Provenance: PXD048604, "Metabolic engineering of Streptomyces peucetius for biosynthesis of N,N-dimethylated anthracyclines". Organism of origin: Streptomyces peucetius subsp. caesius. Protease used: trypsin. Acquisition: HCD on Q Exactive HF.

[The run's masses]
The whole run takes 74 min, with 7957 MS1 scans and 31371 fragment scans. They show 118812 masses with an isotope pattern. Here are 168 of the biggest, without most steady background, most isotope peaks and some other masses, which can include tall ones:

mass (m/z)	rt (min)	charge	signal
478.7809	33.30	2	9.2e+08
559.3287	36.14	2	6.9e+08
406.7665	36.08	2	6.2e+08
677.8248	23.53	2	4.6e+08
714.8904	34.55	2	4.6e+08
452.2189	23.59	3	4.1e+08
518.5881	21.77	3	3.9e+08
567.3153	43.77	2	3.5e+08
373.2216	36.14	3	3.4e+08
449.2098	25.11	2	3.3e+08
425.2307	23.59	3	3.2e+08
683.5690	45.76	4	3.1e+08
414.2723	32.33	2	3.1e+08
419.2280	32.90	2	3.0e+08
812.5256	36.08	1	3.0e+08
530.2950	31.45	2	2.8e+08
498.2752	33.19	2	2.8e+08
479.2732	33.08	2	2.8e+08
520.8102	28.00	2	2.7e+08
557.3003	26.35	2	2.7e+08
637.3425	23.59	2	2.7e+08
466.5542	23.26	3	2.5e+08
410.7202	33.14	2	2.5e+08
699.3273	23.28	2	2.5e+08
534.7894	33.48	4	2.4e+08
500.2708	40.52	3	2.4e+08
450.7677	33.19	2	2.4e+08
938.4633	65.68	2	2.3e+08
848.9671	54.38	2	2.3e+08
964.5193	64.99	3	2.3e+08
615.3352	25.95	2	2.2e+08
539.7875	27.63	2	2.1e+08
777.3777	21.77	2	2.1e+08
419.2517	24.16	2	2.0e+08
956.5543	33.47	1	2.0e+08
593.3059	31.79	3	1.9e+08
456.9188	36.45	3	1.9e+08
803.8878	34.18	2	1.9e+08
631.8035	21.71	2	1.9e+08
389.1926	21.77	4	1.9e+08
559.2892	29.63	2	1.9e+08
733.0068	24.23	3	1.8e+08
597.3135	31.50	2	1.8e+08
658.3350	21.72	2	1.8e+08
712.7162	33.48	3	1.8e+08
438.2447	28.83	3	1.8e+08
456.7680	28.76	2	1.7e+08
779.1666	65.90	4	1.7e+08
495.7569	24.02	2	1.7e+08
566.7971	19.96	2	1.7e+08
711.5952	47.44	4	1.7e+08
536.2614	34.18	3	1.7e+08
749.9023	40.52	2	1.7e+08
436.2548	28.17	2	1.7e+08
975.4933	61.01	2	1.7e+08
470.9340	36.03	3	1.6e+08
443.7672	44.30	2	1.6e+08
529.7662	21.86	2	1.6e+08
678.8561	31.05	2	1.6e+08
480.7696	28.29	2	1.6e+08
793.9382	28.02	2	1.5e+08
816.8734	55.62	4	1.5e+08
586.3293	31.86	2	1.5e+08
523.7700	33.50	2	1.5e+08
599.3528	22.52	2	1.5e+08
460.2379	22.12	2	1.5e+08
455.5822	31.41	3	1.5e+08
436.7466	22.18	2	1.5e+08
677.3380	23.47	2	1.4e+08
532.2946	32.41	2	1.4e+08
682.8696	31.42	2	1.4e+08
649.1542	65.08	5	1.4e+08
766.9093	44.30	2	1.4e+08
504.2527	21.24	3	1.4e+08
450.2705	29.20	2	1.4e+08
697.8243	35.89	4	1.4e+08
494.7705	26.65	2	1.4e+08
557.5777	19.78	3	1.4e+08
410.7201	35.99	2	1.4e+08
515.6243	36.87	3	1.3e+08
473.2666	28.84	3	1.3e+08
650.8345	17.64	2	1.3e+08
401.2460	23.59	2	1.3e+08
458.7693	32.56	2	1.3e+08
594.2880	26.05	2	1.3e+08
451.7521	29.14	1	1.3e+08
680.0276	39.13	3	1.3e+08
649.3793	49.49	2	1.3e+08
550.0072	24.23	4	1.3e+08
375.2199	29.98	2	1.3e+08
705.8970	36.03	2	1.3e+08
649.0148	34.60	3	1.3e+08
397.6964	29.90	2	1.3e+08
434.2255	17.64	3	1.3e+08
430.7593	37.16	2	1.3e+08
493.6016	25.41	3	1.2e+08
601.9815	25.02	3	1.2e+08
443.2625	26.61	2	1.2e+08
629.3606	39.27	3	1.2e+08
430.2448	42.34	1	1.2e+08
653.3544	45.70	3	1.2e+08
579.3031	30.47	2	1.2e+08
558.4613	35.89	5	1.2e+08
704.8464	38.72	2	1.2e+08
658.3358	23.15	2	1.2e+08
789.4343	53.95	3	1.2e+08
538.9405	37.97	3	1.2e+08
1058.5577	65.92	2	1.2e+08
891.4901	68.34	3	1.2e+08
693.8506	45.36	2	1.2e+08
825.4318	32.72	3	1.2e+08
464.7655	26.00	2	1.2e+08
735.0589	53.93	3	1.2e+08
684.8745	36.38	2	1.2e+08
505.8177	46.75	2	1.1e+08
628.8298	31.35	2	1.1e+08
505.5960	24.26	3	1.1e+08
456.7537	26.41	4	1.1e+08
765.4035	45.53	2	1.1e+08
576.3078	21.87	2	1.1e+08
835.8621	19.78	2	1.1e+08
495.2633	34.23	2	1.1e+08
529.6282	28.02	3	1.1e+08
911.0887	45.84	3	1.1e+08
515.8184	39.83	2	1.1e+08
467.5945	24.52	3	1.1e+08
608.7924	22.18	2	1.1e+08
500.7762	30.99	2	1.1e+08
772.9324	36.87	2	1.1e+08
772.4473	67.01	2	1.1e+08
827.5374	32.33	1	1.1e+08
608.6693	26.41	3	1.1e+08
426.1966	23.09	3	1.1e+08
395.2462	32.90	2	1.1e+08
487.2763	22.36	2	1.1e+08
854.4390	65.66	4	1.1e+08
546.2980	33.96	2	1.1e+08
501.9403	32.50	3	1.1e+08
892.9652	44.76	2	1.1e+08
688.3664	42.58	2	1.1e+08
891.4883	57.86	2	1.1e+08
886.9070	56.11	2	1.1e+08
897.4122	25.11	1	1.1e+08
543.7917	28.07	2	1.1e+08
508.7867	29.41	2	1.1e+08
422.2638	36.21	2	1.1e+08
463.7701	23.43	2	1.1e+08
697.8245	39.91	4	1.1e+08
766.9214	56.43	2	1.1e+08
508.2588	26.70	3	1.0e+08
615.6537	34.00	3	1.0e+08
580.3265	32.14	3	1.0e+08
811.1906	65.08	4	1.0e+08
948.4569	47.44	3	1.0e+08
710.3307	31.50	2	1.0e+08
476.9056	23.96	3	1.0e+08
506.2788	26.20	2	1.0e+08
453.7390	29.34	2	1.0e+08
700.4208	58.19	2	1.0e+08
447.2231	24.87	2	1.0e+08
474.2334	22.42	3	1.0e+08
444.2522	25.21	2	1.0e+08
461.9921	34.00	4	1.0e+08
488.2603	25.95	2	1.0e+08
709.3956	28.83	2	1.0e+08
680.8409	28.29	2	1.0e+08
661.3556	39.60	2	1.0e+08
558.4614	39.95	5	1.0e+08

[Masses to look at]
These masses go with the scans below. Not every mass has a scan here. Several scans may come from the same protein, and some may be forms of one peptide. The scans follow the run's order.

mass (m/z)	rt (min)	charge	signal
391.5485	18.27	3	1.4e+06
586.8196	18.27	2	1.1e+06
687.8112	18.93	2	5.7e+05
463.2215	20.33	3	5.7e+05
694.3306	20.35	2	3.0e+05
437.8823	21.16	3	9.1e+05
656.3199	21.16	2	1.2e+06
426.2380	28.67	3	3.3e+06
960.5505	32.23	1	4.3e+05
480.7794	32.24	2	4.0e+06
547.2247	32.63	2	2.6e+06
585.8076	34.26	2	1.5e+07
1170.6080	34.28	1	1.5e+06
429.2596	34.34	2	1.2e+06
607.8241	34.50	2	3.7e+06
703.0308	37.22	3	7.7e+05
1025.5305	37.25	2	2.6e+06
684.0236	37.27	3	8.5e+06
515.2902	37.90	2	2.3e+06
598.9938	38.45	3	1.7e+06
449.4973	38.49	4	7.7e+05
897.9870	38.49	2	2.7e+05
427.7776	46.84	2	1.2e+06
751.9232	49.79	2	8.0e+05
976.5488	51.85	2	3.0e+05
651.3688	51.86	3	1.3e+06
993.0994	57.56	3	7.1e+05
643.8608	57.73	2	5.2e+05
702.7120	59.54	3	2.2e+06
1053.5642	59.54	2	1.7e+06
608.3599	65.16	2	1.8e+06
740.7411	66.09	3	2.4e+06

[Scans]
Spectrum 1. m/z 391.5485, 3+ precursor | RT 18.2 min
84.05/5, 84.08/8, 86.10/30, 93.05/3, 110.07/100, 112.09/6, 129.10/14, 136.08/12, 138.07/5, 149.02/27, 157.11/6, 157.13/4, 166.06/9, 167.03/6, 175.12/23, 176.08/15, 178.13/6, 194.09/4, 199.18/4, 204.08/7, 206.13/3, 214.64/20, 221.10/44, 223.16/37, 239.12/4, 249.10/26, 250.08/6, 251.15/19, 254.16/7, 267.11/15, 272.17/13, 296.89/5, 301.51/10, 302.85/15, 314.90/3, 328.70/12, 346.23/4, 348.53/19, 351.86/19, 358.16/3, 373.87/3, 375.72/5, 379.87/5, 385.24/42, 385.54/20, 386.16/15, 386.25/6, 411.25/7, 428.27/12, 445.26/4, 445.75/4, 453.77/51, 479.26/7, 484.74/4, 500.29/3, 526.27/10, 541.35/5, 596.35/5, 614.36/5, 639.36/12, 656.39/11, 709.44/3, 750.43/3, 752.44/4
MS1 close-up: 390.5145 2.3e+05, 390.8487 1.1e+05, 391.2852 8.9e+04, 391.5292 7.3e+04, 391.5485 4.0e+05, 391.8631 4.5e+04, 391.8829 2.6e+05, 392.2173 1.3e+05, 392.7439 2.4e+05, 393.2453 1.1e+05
Assignment: EHHILDRPR (0.99)
Source protein: Cytochrome bc1 complex cytochrome b subunit (OGH68_09430, A0ABY6I3Y0)
Ion assignments: 84.05 is imm E-H2O, 86.10 is imm L/I, 110.07 is imm H, 112.09 is imm R-NH3, 157.11 is y1-H2O+, 175.12 is y1+, 206.13 is y3-NH3++, 214.64 is y3++, 223.16 is HI-CO internal, 239.12 is a2+, 249.10 is b2-H2O+, 251.15 is HI internal, 254.16 is y2-H2O+, 267.11 is b2+, 272.17 is y2+, 302.85 is y7+++, 328.70 is y5++, 348.53 is y8+++, 385.24 is y6++, 385.54 is precursor-H2O+++, 386.16 is b3-H2O+, 411.25 is y3-NH3+, 428.27 is y3+, 445.26 is y7-NH3++, 453.77 is y7++, 479.26 is HILD internal, 526.27 is y4-NH3+, 639.36 is y5-NH3+, 656.39 is y5+, 752.44 is y6-NH3+

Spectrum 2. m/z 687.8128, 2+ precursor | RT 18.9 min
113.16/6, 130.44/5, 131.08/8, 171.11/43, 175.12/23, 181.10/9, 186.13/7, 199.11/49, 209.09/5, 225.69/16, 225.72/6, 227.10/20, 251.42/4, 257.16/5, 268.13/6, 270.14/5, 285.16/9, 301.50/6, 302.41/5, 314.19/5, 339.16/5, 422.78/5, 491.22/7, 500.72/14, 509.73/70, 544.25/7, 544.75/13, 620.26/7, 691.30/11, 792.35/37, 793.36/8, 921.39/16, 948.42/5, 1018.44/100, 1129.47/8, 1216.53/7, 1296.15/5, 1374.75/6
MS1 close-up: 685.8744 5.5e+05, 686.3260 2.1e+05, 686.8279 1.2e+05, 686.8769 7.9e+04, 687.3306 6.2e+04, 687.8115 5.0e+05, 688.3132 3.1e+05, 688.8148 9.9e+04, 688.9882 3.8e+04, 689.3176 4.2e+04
Assignment: SAPTPETAENSDR (0.99)
Source protein: MoxR family ATPase (OGH68_13705, A0ABY6I616)
Ion assignments: 131.08 is a2+, 171.11 is PT-CO internal, 175.12 is y1+, 181.10 is PT-H2O internal, 199.11 is PT internal, 209.09 is PE-H2O internal, 227.10 is PE internal, 270.14 is APT internal, 339.16 is b4-H2O+, 491.22 is y4+, 500.72 is y9-H2O++, 509.73 is y9++, 620.26 is y5+, 691.30 is y6+, 792.35 is y7+, 921.39 is y8+, 1018.44 is y9+

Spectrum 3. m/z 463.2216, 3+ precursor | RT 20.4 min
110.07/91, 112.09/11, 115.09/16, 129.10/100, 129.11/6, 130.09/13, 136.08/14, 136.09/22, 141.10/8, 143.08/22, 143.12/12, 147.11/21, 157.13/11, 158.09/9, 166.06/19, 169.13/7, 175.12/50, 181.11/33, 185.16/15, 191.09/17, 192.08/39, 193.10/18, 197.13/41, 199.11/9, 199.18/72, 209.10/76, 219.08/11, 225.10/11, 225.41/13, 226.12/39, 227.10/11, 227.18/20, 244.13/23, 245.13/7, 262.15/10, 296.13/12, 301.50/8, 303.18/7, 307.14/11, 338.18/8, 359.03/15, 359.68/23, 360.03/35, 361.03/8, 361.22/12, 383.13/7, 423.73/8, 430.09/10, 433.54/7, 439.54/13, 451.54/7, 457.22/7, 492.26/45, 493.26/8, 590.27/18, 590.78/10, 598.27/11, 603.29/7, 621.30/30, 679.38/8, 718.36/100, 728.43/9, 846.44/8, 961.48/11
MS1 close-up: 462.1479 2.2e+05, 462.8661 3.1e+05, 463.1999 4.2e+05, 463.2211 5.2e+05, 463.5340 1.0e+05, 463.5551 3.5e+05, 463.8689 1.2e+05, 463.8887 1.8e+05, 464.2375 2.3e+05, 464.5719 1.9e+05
Assignment: AHSMDKPEMVSR (0.99)
Source protein: RNA helicase (OGH68_24125, A0ABY6IEF9)
Ion assignments: 110.07 is imm H, 112.09 is imm R-NH3, 129.11 is imm R, 158.09 is y1-NH3+, 175.12 is y1+, 181.11 is a2+, 191.09 is SM-CO internal, 199.11 is PE-CO internal, 209.10 is b2+, 219.08 is SM internal, 225.10 is HS internal, 227.10 is PE internal, 244.13 is DK internal, 245.13 is y2-NH3+, 262.15 is y2+, 296.13 is b3+, 359.68 is y6++, 361.22 is y3+, 423.73 is y7++, 439.54 is y11+++, 457.22 is precursor-H2O+++, 492.26 is y4+, 603.29 is y5-H2O+, 621.30 is y5+, 718.36 is y6+, 961.48 is y8+

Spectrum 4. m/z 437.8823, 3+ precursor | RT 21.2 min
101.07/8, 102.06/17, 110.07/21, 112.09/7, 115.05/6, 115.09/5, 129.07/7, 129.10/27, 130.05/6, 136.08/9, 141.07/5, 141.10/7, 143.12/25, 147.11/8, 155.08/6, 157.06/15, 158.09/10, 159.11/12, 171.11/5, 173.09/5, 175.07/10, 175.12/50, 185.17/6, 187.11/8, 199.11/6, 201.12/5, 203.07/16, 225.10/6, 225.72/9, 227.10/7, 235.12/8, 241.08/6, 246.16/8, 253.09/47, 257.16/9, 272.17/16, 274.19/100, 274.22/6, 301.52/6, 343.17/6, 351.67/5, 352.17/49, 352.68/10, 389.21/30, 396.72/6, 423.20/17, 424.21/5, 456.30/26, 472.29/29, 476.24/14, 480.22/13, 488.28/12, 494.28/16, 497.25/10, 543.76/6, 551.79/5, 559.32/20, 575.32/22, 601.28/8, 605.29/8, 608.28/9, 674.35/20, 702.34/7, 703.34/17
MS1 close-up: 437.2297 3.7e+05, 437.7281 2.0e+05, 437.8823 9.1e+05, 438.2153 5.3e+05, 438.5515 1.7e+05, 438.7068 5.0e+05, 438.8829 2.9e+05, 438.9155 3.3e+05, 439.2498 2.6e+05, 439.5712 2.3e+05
Assignment: DHVAGQESVDVR (0.99)
Ion assignments: 101.07 is imm Q, 102.06 is imm E, 110.07 is imm H, 112.09 is imm R-NH3, 129.07 is AG internal, 143.12 is VA-CO internal, 158.09 is y1-NH3+, 159.11 is SV-CO internal, 171.11 is VA internal, 175.12 is y1+, 187.11 is SV internal, 225.10 is a2+, 253.09 is b2+, 257.16 is y2-NH3+, 274.19 is y2+, 352.68 is y6++, 389.21 is y3+, 423.20 is b4+, 480.22 is b5+, 488.28 is y4+, 575.32 is y5+, 608.28 is b6+

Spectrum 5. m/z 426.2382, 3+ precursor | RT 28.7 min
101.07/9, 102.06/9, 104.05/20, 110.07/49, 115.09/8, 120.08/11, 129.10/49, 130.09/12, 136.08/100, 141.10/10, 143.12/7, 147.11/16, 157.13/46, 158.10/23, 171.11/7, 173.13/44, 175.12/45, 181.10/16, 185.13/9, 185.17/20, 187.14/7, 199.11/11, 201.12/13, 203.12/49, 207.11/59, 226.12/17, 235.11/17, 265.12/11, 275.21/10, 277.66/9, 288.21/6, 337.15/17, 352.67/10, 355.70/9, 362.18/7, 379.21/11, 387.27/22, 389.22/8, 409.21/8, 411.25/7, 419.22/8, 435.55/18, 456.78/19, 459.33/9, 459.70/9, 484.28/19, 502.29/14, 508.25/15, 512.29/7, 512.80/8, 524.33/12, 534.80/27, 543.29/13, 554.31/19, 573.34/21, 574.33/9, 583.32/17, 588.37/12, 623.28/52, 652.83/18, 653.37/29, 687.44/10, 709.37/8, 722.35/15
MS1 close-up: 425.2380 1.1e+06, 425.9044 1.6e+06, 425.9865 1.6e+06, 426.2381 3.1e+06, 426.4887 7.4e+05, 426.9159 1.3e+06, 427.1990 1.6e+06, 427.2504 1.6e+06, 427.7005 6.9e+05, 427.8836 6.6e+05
Assignment: AYEPQVEALKK as its M+1 isotope (0.95)
Source protein: RNA helicase (OGH68_24125, A0ABY6IEF9)
Ion assignments: 101.07 is imm Q, 102.06 is imm E, 129.10 is y1-H2O+, 130.09 is y1-NH3+, 136.08 is imm Y, 147.11 is y1+, 207.11 is a2+, 235.11 is b2+, 275.21 is y2+, 456.78 is y8++, 459.33 is y4+, 512.29 is y9-H2O++, 512.80 is y9-H2O++ isotope, 588.37 is y5+, 687.44 is y6+

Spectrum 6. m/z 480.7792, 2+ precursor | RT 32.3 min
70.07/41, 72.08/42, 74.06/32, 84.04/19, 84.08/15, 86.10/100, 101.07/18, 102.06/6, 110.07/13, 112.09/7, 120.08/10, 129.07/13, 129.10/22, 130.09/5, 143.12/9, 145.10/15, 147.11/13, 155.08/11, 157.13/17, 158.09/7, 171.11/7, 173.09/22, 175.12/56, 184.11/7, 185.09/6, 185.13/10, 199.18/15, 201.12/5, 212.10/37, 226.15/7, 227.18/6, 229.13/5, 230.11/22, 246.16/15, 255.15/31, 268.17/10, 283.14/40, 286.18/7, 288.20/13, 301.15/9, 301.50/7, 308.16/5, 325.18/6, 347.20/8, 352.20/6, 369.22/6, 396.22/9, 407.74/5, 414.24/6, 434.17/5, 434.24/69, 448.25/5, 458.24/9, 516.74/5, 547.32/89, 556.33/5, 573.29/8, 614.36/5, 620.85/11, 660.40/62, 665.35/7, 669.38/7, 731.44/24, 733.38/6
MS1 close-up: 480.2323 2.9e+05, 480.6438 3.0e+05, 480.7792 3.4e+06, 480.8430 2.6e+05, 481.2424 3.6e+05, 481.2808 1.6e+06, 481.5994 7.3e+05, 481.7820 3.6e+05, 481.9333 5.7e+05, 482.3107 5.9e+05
Assignment: GATALLSTAR (0.99)
Source protein: MoxR family ATPase (OGH68_13705, A0ABY6I616)
Ion assignments: 74.06 is imm T, 86.10 is imm L/I, 101.07 is a2+, 112.09 is imm R-NH3, 129.07 is b2+, 145.10 is AT-CO internal, 155.08 is AT-H2O internal, 157.13 is AL-CO internal, 158.09 is y1-NH3+, 173.09 is AT internal, 175.12 is y1+, 185.13 is AL internal, 199.18 is LL-CO internal, 201.12 is LS internal, 212.10 is b3-H2O+, 227.18 is LL internal, 229.13 is y2-NH3+, 230.11 is b3+, 246.16 is y2+, 268.17 is TAL-H2O internal, 283.14 is b4-H2O+, 286.18 is TAL internal, 301.15 is b4+, 347.20 is y3+, 396.22 is b5-H2O+, 414.24 is b5+, 434.24 is y4+, 547.32 is y5+, 614.36 is b7+, 660.40 is y6+, 731.44 is y7+

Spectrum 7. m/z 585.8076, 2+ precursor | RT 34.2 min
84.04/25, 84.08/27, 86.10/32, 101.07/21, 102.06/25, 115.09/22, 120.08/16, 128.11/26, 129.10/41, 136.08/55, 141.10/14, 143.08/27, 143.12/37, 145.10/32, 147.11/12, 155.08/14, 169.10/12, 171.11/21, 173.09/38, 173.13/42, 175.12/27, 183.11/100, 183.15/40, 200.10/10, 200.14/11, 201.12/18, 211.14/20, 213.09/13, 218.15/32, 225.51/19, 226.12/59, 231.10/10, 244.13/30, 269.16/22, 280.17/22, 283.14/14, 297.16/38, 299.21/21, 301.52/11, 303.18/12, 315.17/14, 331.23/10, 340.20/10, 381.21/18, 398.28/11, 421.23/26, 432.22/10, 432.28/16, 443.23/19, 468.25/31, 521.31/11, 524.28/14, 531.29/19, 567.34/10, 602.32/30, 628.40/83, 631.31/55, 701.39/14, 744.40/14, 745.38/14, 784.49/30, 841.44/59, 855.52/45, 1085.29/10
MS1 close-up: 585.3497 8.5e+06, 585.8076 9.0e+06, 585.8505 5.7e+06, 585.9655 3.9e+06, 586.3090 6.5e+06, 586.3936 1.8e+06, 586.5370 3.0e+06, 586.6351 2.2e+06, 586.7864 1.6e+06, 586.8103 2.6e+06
Assignment: VTEPIYSYAK (0.99)
Ion assignments: 84.04 is imm E-H2O, 84.08 is imm K-NH3, 86.10 is imm L/I, 102.06 is imm E, 129.10 is y1-H2O+, 136.08 is imm Y, 147.11 is y1+, 173.13 is a2+, 183.11 is b2-H2O+, 200.14 is y2-H2O+, 201.12 is b2+, 218.15 is y2+, 381.21 is y3+, 421.23 is y7++, 468.25 is y4+, 631.31 is y5+, 841.44 is y7+

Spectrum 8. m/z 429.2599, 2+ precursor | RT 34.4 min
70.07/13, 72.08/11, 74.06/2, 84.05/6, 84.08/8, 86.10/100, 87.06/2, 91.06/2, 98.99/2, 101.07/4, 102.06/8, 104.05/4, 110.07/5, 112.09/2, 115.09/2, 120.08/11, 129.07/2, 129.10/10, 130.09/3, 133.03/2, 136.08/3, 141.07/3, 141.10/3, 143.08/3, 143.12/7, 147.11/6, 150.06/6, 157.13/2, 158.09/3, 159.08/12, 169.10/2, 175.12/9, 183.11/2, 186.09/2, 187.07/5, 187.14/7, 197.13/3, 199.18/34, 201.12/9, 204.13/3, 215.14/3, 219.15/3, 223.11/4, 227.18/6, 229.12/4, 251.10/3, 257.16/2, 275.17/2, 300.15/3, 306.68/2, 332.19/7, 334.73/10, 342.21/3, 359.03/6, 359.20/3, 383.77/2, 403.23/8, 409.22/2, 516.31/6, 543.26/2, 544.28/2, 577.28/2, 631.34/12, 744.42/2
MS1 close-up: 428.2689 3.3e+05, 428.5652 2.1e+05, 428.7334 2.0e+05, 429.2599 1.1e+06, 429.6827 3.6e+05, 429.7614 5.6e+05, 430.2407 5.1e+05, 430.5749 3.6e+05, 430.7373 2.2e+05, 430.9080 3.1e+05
Assignment: LLDLAGQK (0.99)
Source protein: RNA helicase (OGH68_24125, A0ABY6IEF9)
Ion assignments: 84.05 is imm Q-NH3, 84.08 is imm K-NH3, 86.10 is imm L/I, 101.07 is imm Q, 129.07 is AG internal, 129.10 is y1-H2O+, 130.09 is y1-NH3+, 147.11 is y1+, 158.09 is GQ-CO internal, 186.09 is GQ internal, 199.18 is a2+, 201.12 is LD-CO internal, 227.18 is b2+, 229.12 is LD internal, 257.16 is y2-H2O+, 275.17 is y2+, 300.15 is DLA internal, 332.19 is y3+, 342.21 is b3+, 403.23 is y4+, 516.31 is y5+, 631.34 is y6+, 744.42 is y7+

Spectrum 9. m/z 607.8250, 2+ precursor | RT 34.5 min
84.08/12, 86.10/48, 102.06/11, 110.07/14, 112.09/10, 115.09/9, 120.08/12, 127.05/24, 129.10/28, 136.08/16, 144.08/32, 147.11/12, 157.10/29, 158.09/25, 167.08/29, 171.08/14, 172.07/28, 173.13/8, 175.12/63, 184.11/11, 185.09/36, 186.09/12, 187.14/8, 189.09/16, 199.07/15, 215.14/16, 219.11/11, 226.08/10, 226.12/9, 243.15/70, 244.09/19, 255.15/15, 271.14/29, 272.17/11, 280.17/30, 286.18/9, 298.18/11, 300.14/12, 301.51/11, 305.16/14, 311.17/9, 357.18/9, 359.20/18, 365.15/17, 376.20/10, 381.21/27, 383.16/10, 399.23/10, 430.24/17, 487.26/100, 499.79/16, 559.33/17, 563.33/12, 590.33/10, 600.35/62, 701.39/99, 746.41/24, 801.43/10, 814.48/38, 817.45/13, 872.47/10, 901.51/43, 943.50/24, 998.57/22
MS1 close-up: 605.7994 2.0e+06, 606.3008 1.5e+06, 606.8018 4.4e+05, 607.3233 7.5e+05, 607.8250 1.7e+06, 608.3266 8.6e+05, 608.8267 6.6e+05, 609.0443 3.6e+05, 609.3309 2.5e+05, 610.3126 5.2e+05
Assignment: ESPSLTLGASPR (0.99)
Source protein: MoxR family ATPase (OGH68_13705, A0ABY6I616)
Ion assignments: 86.10 is imm L/I, 102.06 is a1+, 112.09 is imm R-NH3, 157.10 is SP-CO internal, 158.09 is y1-NH3+, 167.08 is SP-H2O internal, 175.12 is y1+, 185.09 is SP internal, 187.14 is LT-CO internal, 189.09 is a2+, 199.07 is b2-H2O+, 215.14 is LT internal, 255.15 is y2-NH3+, 272.17 is y2+, 280.17 is PSL-H2O internal, 298.18 is PSL internal, 359.20 is y3+, 383.16 is b4-H2O+, 399.23 is y8-NH3++, 430.24 is y4+, 487.26 is y5+, 499.79 is y10++, 600.35 is y6+, 701.39 is y7+, 814.48 is y8+, 901.51 is y9+, 998.57 is y10+

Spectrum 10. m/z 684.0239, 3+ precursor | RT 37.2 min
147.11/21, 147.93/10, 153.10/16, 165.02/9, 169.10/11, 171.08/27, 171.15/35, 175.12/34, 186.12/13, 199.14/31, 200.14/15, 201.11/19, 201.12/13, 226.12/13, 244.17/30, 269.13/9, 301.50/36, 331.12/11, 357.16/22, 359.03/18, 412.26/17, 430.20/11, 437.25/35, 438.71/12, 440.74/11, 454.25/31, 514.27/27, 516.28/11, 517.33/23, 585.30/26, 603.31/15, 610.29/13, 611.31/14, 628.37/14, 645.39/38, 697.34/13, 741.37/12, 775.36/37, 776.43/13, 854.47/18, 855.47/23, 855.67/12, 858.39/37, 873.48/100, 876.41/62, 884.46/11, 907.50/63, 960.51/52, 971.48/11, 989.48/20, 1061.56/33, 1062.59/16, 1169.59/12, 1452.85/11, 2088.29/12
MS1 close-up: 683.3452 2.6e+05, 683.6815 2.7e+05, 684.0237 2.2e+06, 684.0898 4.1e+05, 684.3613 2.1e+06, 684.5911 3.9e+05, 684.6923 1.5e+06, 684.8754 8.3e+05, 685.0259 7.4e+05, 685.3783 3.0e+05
Assignment: KSASAASGDTLTSPMQGTIVK (0.99)
Ion assignments: 147.11 is y1+, 357.16 is PMQ internal, 430.20 is b10-NH3++, 437.25 is y8++, 438.71 is b10++, 516.28 is b6+, 517.33 is y5+, 585.30 is b7-H2O+, 603.31 is b7+, 628.37 is y6-NH3+, 645.39 is y6+, 775.36 is b9+, 776.43 is y7+, 855.47 is y8-H2O+, 858.39 is b10-H2O+, 873.48 is y8+, 876.41 is b10+, 960.51 is y9+, 971.48 is b11-H2O+, 989.48 is b11+, 1061.56 is y10+

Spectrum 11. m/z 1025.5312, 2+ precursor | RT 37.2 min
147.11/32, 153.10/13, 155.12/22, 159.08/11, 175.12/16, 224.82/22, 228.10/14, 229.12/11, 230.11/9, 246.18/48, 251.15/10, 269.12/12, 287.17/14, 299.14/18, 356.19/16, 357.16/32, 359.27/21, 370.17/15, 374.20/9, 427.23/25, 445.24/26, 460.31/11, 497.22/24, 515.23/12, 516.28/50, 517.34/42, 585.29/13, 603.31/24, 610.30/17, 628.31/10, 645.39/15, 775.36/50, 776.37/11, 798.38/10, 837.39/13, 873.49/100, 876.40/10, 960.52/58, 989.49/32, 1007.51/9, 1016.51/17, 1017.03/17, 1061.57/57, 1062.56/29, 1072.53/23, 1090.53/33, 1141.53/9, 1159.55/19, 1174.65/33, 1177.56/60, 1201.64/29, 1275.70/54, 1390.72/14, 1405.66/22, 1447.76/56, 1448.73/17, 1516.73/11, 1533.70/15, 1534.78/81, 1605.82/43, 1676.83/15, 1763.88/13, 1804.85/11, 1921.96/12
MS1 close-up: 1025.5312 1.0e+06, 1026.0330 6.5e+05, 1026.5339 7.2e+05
The same neutral mass as scan 10, at another charge and at about the same time. Shared peaks include scan 10's b9+, b10+, b11+, y1+, y6+, y8+, y9+ and y10+.
Assignment: KSASAASGDTLTSPMQGTIVK (0.99)
Ion assignments: 147.11 is y1+, 159.08 is SA internal, 230.11 is ASA internal, 246.18 is y2+, 287.17 is b3+, 356.19 is b4-H2O+, 357.16 is PMQ internal, 359.27 is y3+, 374.20 is b4+, 427.23 is b5-H2O+, 445.24 is b5+, 460.31 is y4+, 515.23 is PMQGT internal, 516.28 is b6+, 585.29 is b7-H2O+, 603.31 is b7+, 628.31 is PMQGTI internal, 645.39 is y6+, 775.36 is b9+, 837.39 is b18-H2O++, 873.49 is y8+, 876.40 is b10+, 960.52 is y9+, 989.49 is b11+, 1016.51 is precursor-H2O++, 1017.03 is precursor-NH3++, 1061.57 is y10+, 1072.53 is b12-H2O+, 1090.53 is b12+, 1159.55 is b13-H2O+, 1174.65 is y11+, 1177.56 is b13+, 1275.70 is y12+, 1390.72 is y13+, 1405.66 is b15+, 1447.76 is y14+, 1534.78 is y15+, 1605.82 is y16+, 1676.83 is y17+, 1763.88 is y18+, 1921.96 is y20+

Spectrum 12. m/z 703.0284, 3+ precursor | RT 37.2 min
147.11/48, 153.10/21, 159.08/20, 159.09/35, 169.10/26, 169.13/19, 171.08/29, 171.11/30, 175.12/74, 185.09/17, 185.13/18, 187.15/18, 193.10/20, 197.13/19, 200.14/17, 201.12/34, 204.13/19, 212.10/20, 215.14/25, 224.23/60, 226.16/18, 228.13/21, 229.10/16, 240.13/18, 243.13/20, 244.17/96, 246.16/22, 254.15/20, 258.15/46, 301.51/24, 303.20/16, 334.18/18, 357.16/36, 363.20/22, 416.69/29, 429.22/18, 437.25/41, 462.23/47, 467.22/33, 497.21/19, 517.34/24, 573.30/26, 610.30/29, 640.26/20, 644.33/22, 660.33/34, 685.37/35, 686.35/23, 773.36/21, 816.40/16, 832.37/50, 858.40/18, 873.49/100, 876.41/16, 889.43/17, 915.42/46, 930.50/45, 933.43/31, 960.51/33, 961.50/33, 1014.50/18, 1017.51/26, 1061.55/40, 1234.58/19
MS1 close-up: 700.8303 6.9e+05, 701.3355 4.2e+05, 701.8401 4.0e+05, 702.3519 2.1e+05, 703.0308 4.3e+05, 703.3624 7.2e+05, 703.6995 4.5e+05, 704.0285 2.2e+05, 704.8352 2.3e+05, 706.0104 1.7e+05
Assignment: K(cam)SASAASGDTLTSPMQGTIVK (0.25); (cam)-KSASAASGDTLTSPMQGTIVK (0.10); none of these (0.65)
These differ only in where the modification sits.
Ion assignments (top candidate): 147.11 is y1+, 357.16 is PMQ internal, 416.69 is b9++, 437.25 is y8++, 467.22 is b10++, 517.34 is y5+, 573.30 is b6+, 660.33 is b7+, 832.37 is b9+, 873.49 is y8+, 915.42 is b10-H2O+, 933.43 is b10+, 960.51 is y9+, 961.50 is y9+ isotope, 1061.55 is y10+, 1234.58 is b13+

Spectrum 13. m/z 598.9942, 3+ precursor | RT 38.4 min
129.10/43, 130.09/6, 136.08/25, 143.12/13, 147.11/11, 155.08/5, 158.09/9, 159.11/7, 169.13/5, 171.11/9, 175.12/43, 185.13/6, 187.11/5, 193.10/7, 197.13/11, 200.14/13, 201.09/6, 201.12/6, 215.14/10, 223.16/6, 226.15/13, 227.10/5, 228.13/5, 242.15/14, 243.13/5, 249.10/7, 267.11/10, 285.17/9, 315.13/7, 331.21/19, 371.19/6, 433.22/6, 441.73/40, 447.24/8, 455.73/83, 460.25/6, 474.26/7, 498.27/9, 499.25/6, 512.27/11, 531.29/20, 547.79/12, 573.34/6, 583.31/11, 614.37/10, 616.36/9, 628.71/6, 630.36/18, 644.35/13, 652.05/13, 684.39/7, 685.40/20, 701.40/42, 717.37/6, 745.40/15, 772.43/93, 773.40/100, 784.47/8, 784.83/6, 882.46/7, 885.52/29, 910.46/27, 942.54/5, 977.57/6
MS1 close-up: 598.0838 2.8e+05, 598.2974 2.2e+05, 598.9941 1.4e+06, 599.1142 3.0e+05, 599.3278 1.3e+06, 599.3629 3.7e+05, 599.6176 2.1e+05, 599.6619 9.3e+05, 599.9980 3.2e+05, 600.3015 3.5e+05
Assignment: AGRPYVEHIAAVAEGVR (0.99)
Ion assignments: 136.08 is imm Y, 143.12 is AV-CO internal, 158.09 is y1-NH3+, 171.11 is AV internal, 175.12 is y1+, 185.13 is IA internal, 201.09 is AE internal, 242.15 is AAV internal, 249.10 is EH-H2O internal, 267.11 is EH internal, 285.17 is b3+, 331.21 is y3+, 371.19 is AVAE internal, 455.73 is b8++, 460.25 is y4+, 512.27 is b9++, 531.29 is y5+, 547.79 is b10++, 583.31 is b11++, 616.36 is a6+, 630.36 is y6+, 644.35 is b6+, 701.40 is y7+, 745.40 is a7+, 772.43 is y8+, 773.40 is b7+, 882.46 is a8+, 885.52 is y9+, 910.46 is b8+

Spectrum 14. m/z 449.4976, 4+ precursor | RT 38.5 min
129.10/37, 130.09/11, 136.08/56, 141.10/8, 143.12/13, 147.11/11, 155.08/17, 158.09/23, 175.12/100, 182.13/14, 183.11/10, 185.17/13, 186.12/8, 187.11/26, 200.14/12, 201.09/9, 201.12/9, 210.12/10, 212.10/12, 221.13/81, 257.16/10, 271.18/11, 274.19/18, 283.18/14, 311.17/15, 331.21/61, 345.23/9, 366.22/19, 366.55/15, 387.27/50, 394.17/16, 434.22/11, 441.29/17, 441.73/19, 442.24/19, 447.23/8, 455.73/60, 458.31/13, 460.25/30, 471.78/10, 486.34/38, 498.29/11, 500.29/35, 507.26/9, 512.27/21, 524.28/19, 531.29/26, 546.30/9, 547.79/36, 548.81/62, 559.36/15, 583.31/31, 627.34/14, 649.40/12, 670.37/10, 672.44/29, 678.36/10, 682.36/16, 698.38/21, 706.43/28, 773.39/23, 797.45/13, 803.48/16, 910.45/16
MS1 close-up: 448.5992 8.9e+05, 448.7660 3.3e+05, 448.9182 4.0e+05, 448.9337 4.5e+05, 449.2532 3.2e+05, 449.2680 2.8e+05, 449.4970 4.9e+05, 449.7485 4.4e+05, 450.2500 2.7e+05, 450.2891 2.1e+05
Same neutral mass as scan 13, at another charge and at about the same time. The peaks in common include that scan's b8++, b9++, b10++, b11++, y1+, y3+, y4+ and y5+.
Assignment: AGRPYVEHIAAVAEGVR (0.99)
Ion assignments: 136.08 is imm Y, 158.09 is y1-NH3+, 175.12 is y1+, 257.16 is y2-NH3+, 274.19 is y2+, 331.21 is y3+, 442.24 is y4-H2O+, 455.73 is b8++, 460.25 is y4+, 512.27 is b9++, 531.29 is y5+, 547.79 is b10++, 583.31 is b11++, 773.39 is b7+, 910.45 is b8+

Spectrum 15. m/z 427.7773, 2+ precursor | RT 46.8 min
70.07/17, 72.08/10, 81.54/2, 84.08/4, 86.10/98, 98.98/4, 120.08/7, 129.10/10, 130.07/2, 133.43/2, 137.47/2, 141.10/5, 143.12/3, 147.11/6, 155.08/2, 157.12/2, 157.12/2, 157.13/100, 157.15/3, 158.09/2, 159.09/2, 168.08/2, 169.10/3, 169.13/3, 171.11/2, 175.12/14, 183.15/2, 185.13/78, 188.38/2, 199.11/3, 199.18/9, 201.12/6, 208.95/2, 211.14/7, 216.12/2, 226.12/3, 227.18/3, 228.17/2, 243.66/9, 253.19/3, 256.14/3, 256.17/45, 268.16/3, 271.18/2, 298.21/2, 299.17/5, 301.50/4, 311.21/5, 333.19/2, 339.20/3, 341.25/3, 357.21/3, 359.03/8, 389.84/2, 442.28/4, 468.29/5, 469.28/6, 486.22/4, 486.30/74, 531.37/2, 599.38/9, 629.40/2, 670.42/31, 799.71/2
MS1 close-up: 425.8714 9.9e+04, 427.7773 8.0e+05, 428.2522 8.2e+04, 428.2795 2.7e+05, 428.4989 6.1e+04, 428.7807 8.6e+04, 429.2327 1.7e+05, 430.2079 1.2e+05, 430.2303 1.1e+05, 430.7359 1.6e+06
Assignment: ALALPTLR (0.99)
Source protein: MoxR family ATPase (OGH68_13705, A0ABY6I616)
Ion assignments: 70.07 is imm P, 86.10 is imm L/I, 157.13 is a2+, 158.09 is y1-NH3+, 171.11 is PT-CO internal, 175.12 is y1+, 183.15 is LP-CO internal, 185.13 is b2+, 199.11 is PT internal, 211.14 is LP internal, 228.17 is a3+, 243.66 is y4++, 256.17 is b3+, 271.18 is y2-NH3+, 298.21 is LAL internal, 468.29 is y4-H2O+, 469.28 is y4-NH3+, 486.30 is y4+, 599.38 is y5+, 670.42 is y6+

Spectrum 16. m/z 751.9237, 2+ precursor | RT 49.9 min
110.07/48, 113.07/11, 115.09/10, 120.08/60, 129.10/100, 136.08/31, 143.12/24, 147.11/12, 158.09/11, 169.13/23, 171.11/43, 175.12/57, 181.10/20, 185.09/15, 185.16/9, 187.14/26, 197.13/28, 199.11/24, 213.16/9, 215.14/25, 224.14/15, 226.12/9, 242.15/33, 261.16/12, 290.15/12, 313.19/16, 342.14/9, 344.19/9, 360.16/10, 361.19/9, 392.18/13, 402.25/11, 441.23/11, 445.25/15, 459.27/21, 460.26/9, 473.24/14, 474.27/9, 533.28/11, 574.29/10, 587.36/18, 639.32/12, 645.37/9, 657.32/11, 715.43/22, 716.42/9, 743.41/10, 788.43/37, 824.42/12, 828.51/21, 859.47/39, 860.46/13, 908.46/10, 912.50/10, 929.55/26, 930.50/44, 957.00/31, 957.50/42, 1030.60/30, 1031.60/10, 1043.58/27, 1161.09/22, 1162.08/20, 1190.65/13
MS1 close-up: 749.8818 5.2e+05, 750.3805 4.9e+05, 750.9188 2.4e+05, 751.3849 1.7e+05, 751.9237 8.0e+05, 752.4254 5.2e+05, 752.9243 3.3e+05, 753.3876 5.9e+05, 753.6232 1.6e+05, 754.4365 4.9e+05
Assignment: AVAAFLAAGTVEVQR (0.99)
Ion assignments: 120.08 is imm F, 143.12 is a2+, 158.09 is y1-NH3+, 171.11 is b2+, 175.12 is y1+, 224.14 is b3-H2O+, 242.15 is b3+, 290.15 is AAF internal, 313.19 is b4+, 402.25 is y3+, 460.26 is b5+, 715.43 is b8+, 743.41 is precursor-NH3++, 788.43 is y7+, 859.47 is y8+, 912.50 is y9-H2O+, 930.50 is y9+, 1043.58 is y10+, 1190.65 is y11+

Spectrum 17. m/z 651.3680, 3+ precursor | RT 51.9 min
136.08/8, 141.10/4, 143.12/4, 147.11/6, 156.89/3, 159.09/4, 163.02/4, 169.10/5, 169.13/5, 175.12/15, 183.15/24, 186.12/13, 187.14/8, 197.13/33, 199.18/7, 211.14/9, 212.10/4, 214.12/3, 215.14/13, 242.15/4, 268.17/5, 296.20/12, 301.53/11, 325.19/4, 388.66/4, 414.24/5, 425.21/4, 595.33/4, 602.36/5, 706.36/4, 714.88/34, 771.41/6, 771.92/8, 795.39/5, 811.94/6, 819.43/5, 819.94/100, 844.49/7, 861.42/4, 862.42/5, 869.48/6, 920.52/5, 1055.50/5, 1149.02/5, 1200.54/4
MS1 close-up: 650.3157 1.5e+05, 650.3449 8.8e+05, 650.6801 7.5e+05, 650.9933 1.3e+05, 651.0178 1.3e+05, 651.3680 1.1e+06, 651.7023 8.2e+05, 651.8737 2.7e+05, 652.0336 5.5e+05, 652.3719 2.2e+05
Assignment: LTVPLPSREDEINVLTR (0.90)
Source protein: MoxR family ATPase (OGH68_13705, A0ABY6I616)
Ion assignments: 175.12 is y1+, 183.15 is PL-CO internal, 186.12 is y3-H2O++, 187.14 is a2+, 197.13 is b2-H2O+, 211.14 is PL internal, 215.14 is b2+, 296.20 is b3-H2O+, 414.24 is y7-NH3++, 602.36 is y5+, 706.36 is y12-NH3++, 714.88 is y12++, 771.41 is y13++, 819.94 is y14++, 844.49 is y7+, 869.48 is y15++

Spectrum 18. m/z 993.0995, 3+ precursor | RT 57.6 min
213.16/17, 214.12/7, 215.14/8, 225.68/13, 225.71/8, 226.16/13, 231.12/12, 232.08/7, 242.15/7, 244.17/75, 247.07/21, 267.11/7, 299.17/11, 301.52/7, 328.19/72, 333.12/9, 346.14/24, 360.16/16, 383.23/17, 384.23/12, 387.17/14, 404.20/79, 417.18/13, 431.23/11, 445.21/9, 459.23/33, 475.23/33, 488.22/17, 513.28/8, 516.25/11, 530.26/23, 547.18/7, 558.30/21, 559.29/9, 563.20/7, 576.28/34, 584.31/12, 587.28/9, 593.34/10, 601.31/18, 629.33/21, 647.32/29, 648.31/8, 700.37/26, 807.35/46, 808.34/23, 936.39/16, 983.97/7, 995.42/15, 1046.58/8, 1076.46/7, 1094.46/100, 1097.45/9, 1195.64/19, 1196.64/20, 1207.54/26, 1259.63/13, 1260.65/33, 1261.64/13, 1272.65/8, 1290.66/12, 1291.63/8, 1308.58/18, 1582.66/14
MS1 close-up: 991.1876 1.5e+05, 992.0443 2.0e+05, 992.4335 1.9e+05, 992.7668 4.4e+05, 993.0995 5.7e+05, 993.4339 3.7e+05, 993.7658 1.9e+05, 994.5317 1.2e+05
Assignment: no confident match

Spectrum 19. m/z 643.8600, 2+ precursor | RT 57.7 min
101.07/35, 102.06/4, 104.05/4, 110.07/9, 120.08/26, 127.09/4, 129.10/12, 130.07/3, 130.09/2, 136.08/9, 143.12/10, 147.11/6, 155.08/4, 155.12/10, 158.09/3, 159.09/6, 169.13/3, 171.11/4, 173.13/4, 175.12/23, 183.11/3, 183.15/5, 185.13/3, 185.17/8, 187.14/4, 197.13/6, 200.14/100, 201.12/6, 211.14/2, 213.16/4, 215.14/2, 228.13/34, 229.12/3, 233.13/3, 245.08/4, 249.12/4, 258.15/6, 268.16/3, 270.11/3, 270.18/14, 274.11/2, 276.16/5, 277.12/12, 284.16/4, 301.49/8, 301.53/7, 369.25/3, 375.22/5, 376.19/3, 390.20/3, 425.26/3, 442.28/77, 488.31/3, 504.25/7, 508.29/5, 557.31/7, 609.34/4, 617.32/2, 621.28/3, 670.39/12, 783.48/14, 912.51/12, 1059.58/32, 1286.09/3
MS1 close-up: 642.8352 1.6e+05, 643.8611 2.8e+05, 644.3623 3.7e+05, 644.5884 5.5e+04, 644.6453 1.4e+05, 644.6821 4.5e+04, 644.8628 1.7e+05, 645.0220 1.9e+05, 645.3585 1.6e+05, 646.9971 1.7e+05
Assignment: (cam)-AVFELIDPVAR (0.70); none of these (0.30)
Ion assignments: 101.07 is a1+, 102.06 is imm E, 120.08 is imm F, 143.12 is VA-CO internal, 158.09 is y1-NH3+, 169.13 is PV-CO internal, 171.11 is VA internal, 175.12 is y1+, 197.13 is PV internal, 200.14 is a2+, 201.12 is ID-CO internal, 228.13 is b2+, 229.12 is ID internal, 249.12 is FE-CO internal, 268.16 is PVA internal, 277.12 is FE internal, 376.19 is VFE internal, 390.20 is FEL internal, 425.26 is y4-NH3+, 442.28 is y4+, 504.25 is b4+, 557.31 is y5+, 670.39 is y6+, 783.48 is y7+, 912.51 is y8+, 1059.58 is y9+

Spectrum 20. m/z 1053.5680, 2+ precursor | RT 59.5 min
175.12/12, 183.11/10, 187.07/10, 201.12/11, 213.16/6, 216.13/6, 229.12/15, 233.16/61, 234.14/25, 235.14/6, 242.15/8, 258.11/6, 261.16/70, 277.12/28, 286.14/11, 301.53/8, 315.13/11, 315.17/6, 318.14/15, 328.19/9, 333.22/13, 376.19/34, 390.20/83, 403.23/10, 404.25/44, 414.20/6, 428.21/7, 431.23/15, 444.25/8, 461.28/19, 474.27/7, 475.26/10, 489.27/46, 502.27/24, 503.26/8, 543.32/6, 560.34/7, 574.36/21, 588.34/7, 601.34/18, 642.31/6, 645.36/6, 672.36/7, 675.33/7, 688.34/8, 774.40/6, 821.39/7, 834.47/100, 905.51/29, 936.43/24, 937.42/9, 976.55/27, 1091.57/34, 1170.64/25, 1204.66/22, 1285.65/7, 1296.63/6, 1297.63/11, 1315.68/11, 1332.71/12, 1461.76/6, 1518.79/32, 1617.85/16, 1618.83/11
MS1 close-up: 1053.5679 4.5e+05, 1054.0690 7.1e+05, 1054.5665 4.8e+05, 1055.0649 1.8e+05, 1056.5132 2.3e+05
Assignment: LFEVVGEQIDAAPYGIAVSK (0.99)
Ion assignments: 187.07 is GE internal, 201.12 is EV-CO internal, 216.13 is y2-H2O+, 229.12 is EV internal, 233.16 is a2+, 234.14 is y2+, 242.15 is QI internal, 258.11 is EQ internal, 261.16 is b2+, 277.12 is FE internal, 286.14 is VGE internal, 315.13 is GEQ internal, 318.14 is PYG internal, 328.19 is EVV internal, 333.22 is y3+, 376.19 is FEV internal, 390.20 is b3+, 404.25 is y4+, 414.20 is VGEQ internal, 428.21 is GEQI internal, 431.23 is PYGI internal, 461.28 is a4+, 475.26 is FEVV internal, 489.27 is b4+, 502.27 is PYGIA internal, 574.36 is y6+, 588.34 is b5+, 601.34 is PYGIAV internal, 645.36 is b6+, 774.40 is b7+, 834.47 is y8+, 905.51 is y9+, 976.55 is y10+, 1091.57 is y11+, 1204.66 is y12+, 1315.68 is y13-NH3+, 1332.71 is y13+, 1461.76 is y14+, 1518.79 is y15+, 1617.85 is y16+

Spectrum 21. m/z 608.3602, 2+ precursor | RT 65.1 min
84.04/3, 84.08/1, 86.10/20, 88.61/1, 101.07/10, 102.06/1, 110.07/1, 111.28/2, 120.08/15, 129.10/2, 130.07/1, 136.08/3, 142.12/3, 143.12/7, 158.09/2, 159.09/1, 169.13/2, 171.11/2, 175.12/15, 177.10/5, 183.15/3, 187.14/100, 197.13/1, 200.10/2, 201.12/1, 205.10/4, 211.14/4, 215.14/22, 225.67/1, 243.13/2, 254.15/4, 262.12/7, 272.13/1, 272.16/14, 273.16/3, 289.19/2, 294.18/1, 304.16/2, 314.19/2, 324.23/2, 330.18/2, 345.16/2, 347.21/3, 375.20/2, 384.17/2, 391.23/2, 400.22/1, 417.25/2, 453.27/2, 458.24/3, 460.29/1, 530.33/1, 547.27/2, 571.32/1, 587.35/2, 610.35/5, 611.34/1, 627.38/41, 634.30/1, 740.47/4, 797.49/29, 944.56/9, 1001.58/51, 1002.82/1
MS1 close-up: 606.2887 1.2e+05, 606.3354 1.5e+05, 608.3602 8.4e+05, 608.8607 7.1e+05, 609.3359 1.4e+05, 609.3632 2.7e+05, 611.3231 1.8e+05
Assignment: TLGFGLPLLER (0.99)
Source protein: RNA helicase (OGH68_24125, A0ABY6IEF9)
Ion assignments: 84.04 is imm E-H2O, 86.10 is imm L/I, 102.06 is imm E, 120.08 is imm F, 143.12 is LG-CO internal, 158.09 is y1-NH3+, 171.11 is LG internal, 175.12 is y1+, 177.10 is GF-CO internal, 183.15 is LP-CO internal, 187.14 is a2+, 197.13 is b2-H2O+, 205.10 is GF internal, 211.14 is LP internal, 215.14 is b2+, 243.13 is LE internal, 254.15 is b3-H2O+, 262.12 is GFG internal, 272.16 is b3+, 304.16 is y2+, 314.19 is y5++, 324.23 is LPL internal, 375.20 is LGFG internal, 400.22 is y3-NH3+, 417.25 is y3+, 453.27 is PLLE internal, 458.24 is b5-H2O+, 530.33 is y4+, 571.32 is b6-H2O+, 610.35 is y5-NH3+, 627.38 is y5+, 740.47 is y6+, 797.49 is y7+, 944.56 is y8+, 1001.58 is y9+

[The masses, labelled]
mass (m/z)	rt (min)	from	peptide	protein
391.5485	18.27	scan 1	EHHILDRPR	Cytochrome bc1 complex cytochrome b subunit (A0ABY6I3Y0)
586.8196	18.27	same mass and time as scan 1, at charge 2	EHHILDRPR	Cytochrome bc1 complex cytochrome b subunit (A0ABY6I3Y0)
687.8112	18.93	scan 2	SAPTPETAENSDR	MoxR family ATPase (A0ABY6I616)
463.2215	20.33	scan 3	AHSMDKPEMVSR	RNA helicase (A0ABY6IEF9)
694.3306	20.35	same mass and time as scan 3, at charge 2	AHSMDKPEMVSR	RNA helicase (A0ABY6IEF9)
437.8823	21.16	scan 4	DHVAGQESVDVR	-
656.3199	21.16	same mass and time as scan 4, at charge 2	DHVAGQESVDVR	-
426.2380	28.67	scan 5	AYEPQVEALKK as its M+1 isotope	RNA helicase (A0ABY6IEF9)
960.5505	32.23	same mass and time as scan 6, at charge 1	GATALLSTAR	MoxR family ATPase (A0ABY6I616)
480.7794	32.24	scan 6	GATALLSTAR	MoxR family ATPase (A0ABY6I616)
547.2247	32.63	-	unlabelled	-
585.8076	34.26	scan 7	VTEPIYSYAK	-
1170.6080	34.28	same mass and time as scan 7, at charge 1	VTEPIYSYAK	-
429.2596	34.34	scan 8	LLDLAGQK	RNA helicase (A0ABY6IEF9)
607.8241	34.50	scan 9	ESPSLTLGASPR	MoxR family ATPase (A0ABY6I616)
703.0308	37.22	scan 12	K(cam)SASAASGDTLTSPMQGTIVK (only a guess)	-
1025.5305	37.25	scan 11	KSASAASGDTLTSPMQGTIVK	-
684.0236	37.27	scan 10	KSASAASGDTLTSPMQGTIVK	-
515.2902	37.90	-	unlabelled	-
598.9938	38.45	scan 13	AGRPYVEHIAAVAEGVR	-
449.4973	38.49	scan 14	AGRPYVEHIAAVAEGVR	-
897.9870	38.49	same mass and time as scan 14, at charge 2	AGRPYVEHIAAVAEGVR	-
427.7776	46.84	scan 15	ALALPTLR	MoxR family ATPase (A0ABY6I616)
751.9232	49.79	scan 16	AVAAFLAAGTVEVQR	-
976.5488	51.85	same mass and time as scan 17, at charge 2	LTVPLPSREDEINVLTR	MoxR family ATPase (A0ABY6I616)
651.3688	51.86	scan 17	LTVPLPSREDEINVLTR	MoxR family ATPase (A0ABY6I616)
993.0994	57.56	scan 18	unlabelled	-
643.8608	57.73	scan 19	(cam)-AVFELIDPVAR (uncertain)	-
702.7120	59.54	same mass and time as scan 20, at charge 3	LFEVVGEQIDAAPYGIAVSK	-
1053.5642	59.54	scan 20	LFEVVGEQIDAAPYGIAVSK	-
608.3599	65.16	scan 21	TLGFGLPLLER	RNA helicase (A0ABY6IEF9)
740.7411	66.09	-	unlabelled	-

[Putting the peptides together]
- Scans 2, 6, 9, 15 and 17: 5 peptides of MoxR family ATPase (OGH68_13705, A0ABY6I616). These scans cover residues 2-14, 181-197, 250-271 and 289-296 of its 327 residues.
- Scans 3, 5, 8 and 21: 4 peptides of RNA helicase (OGH68_24125, A0ABY6IEF9). These scans cover residues 23-33, 92-102, 114-121 and 208-219 of its 642 residues.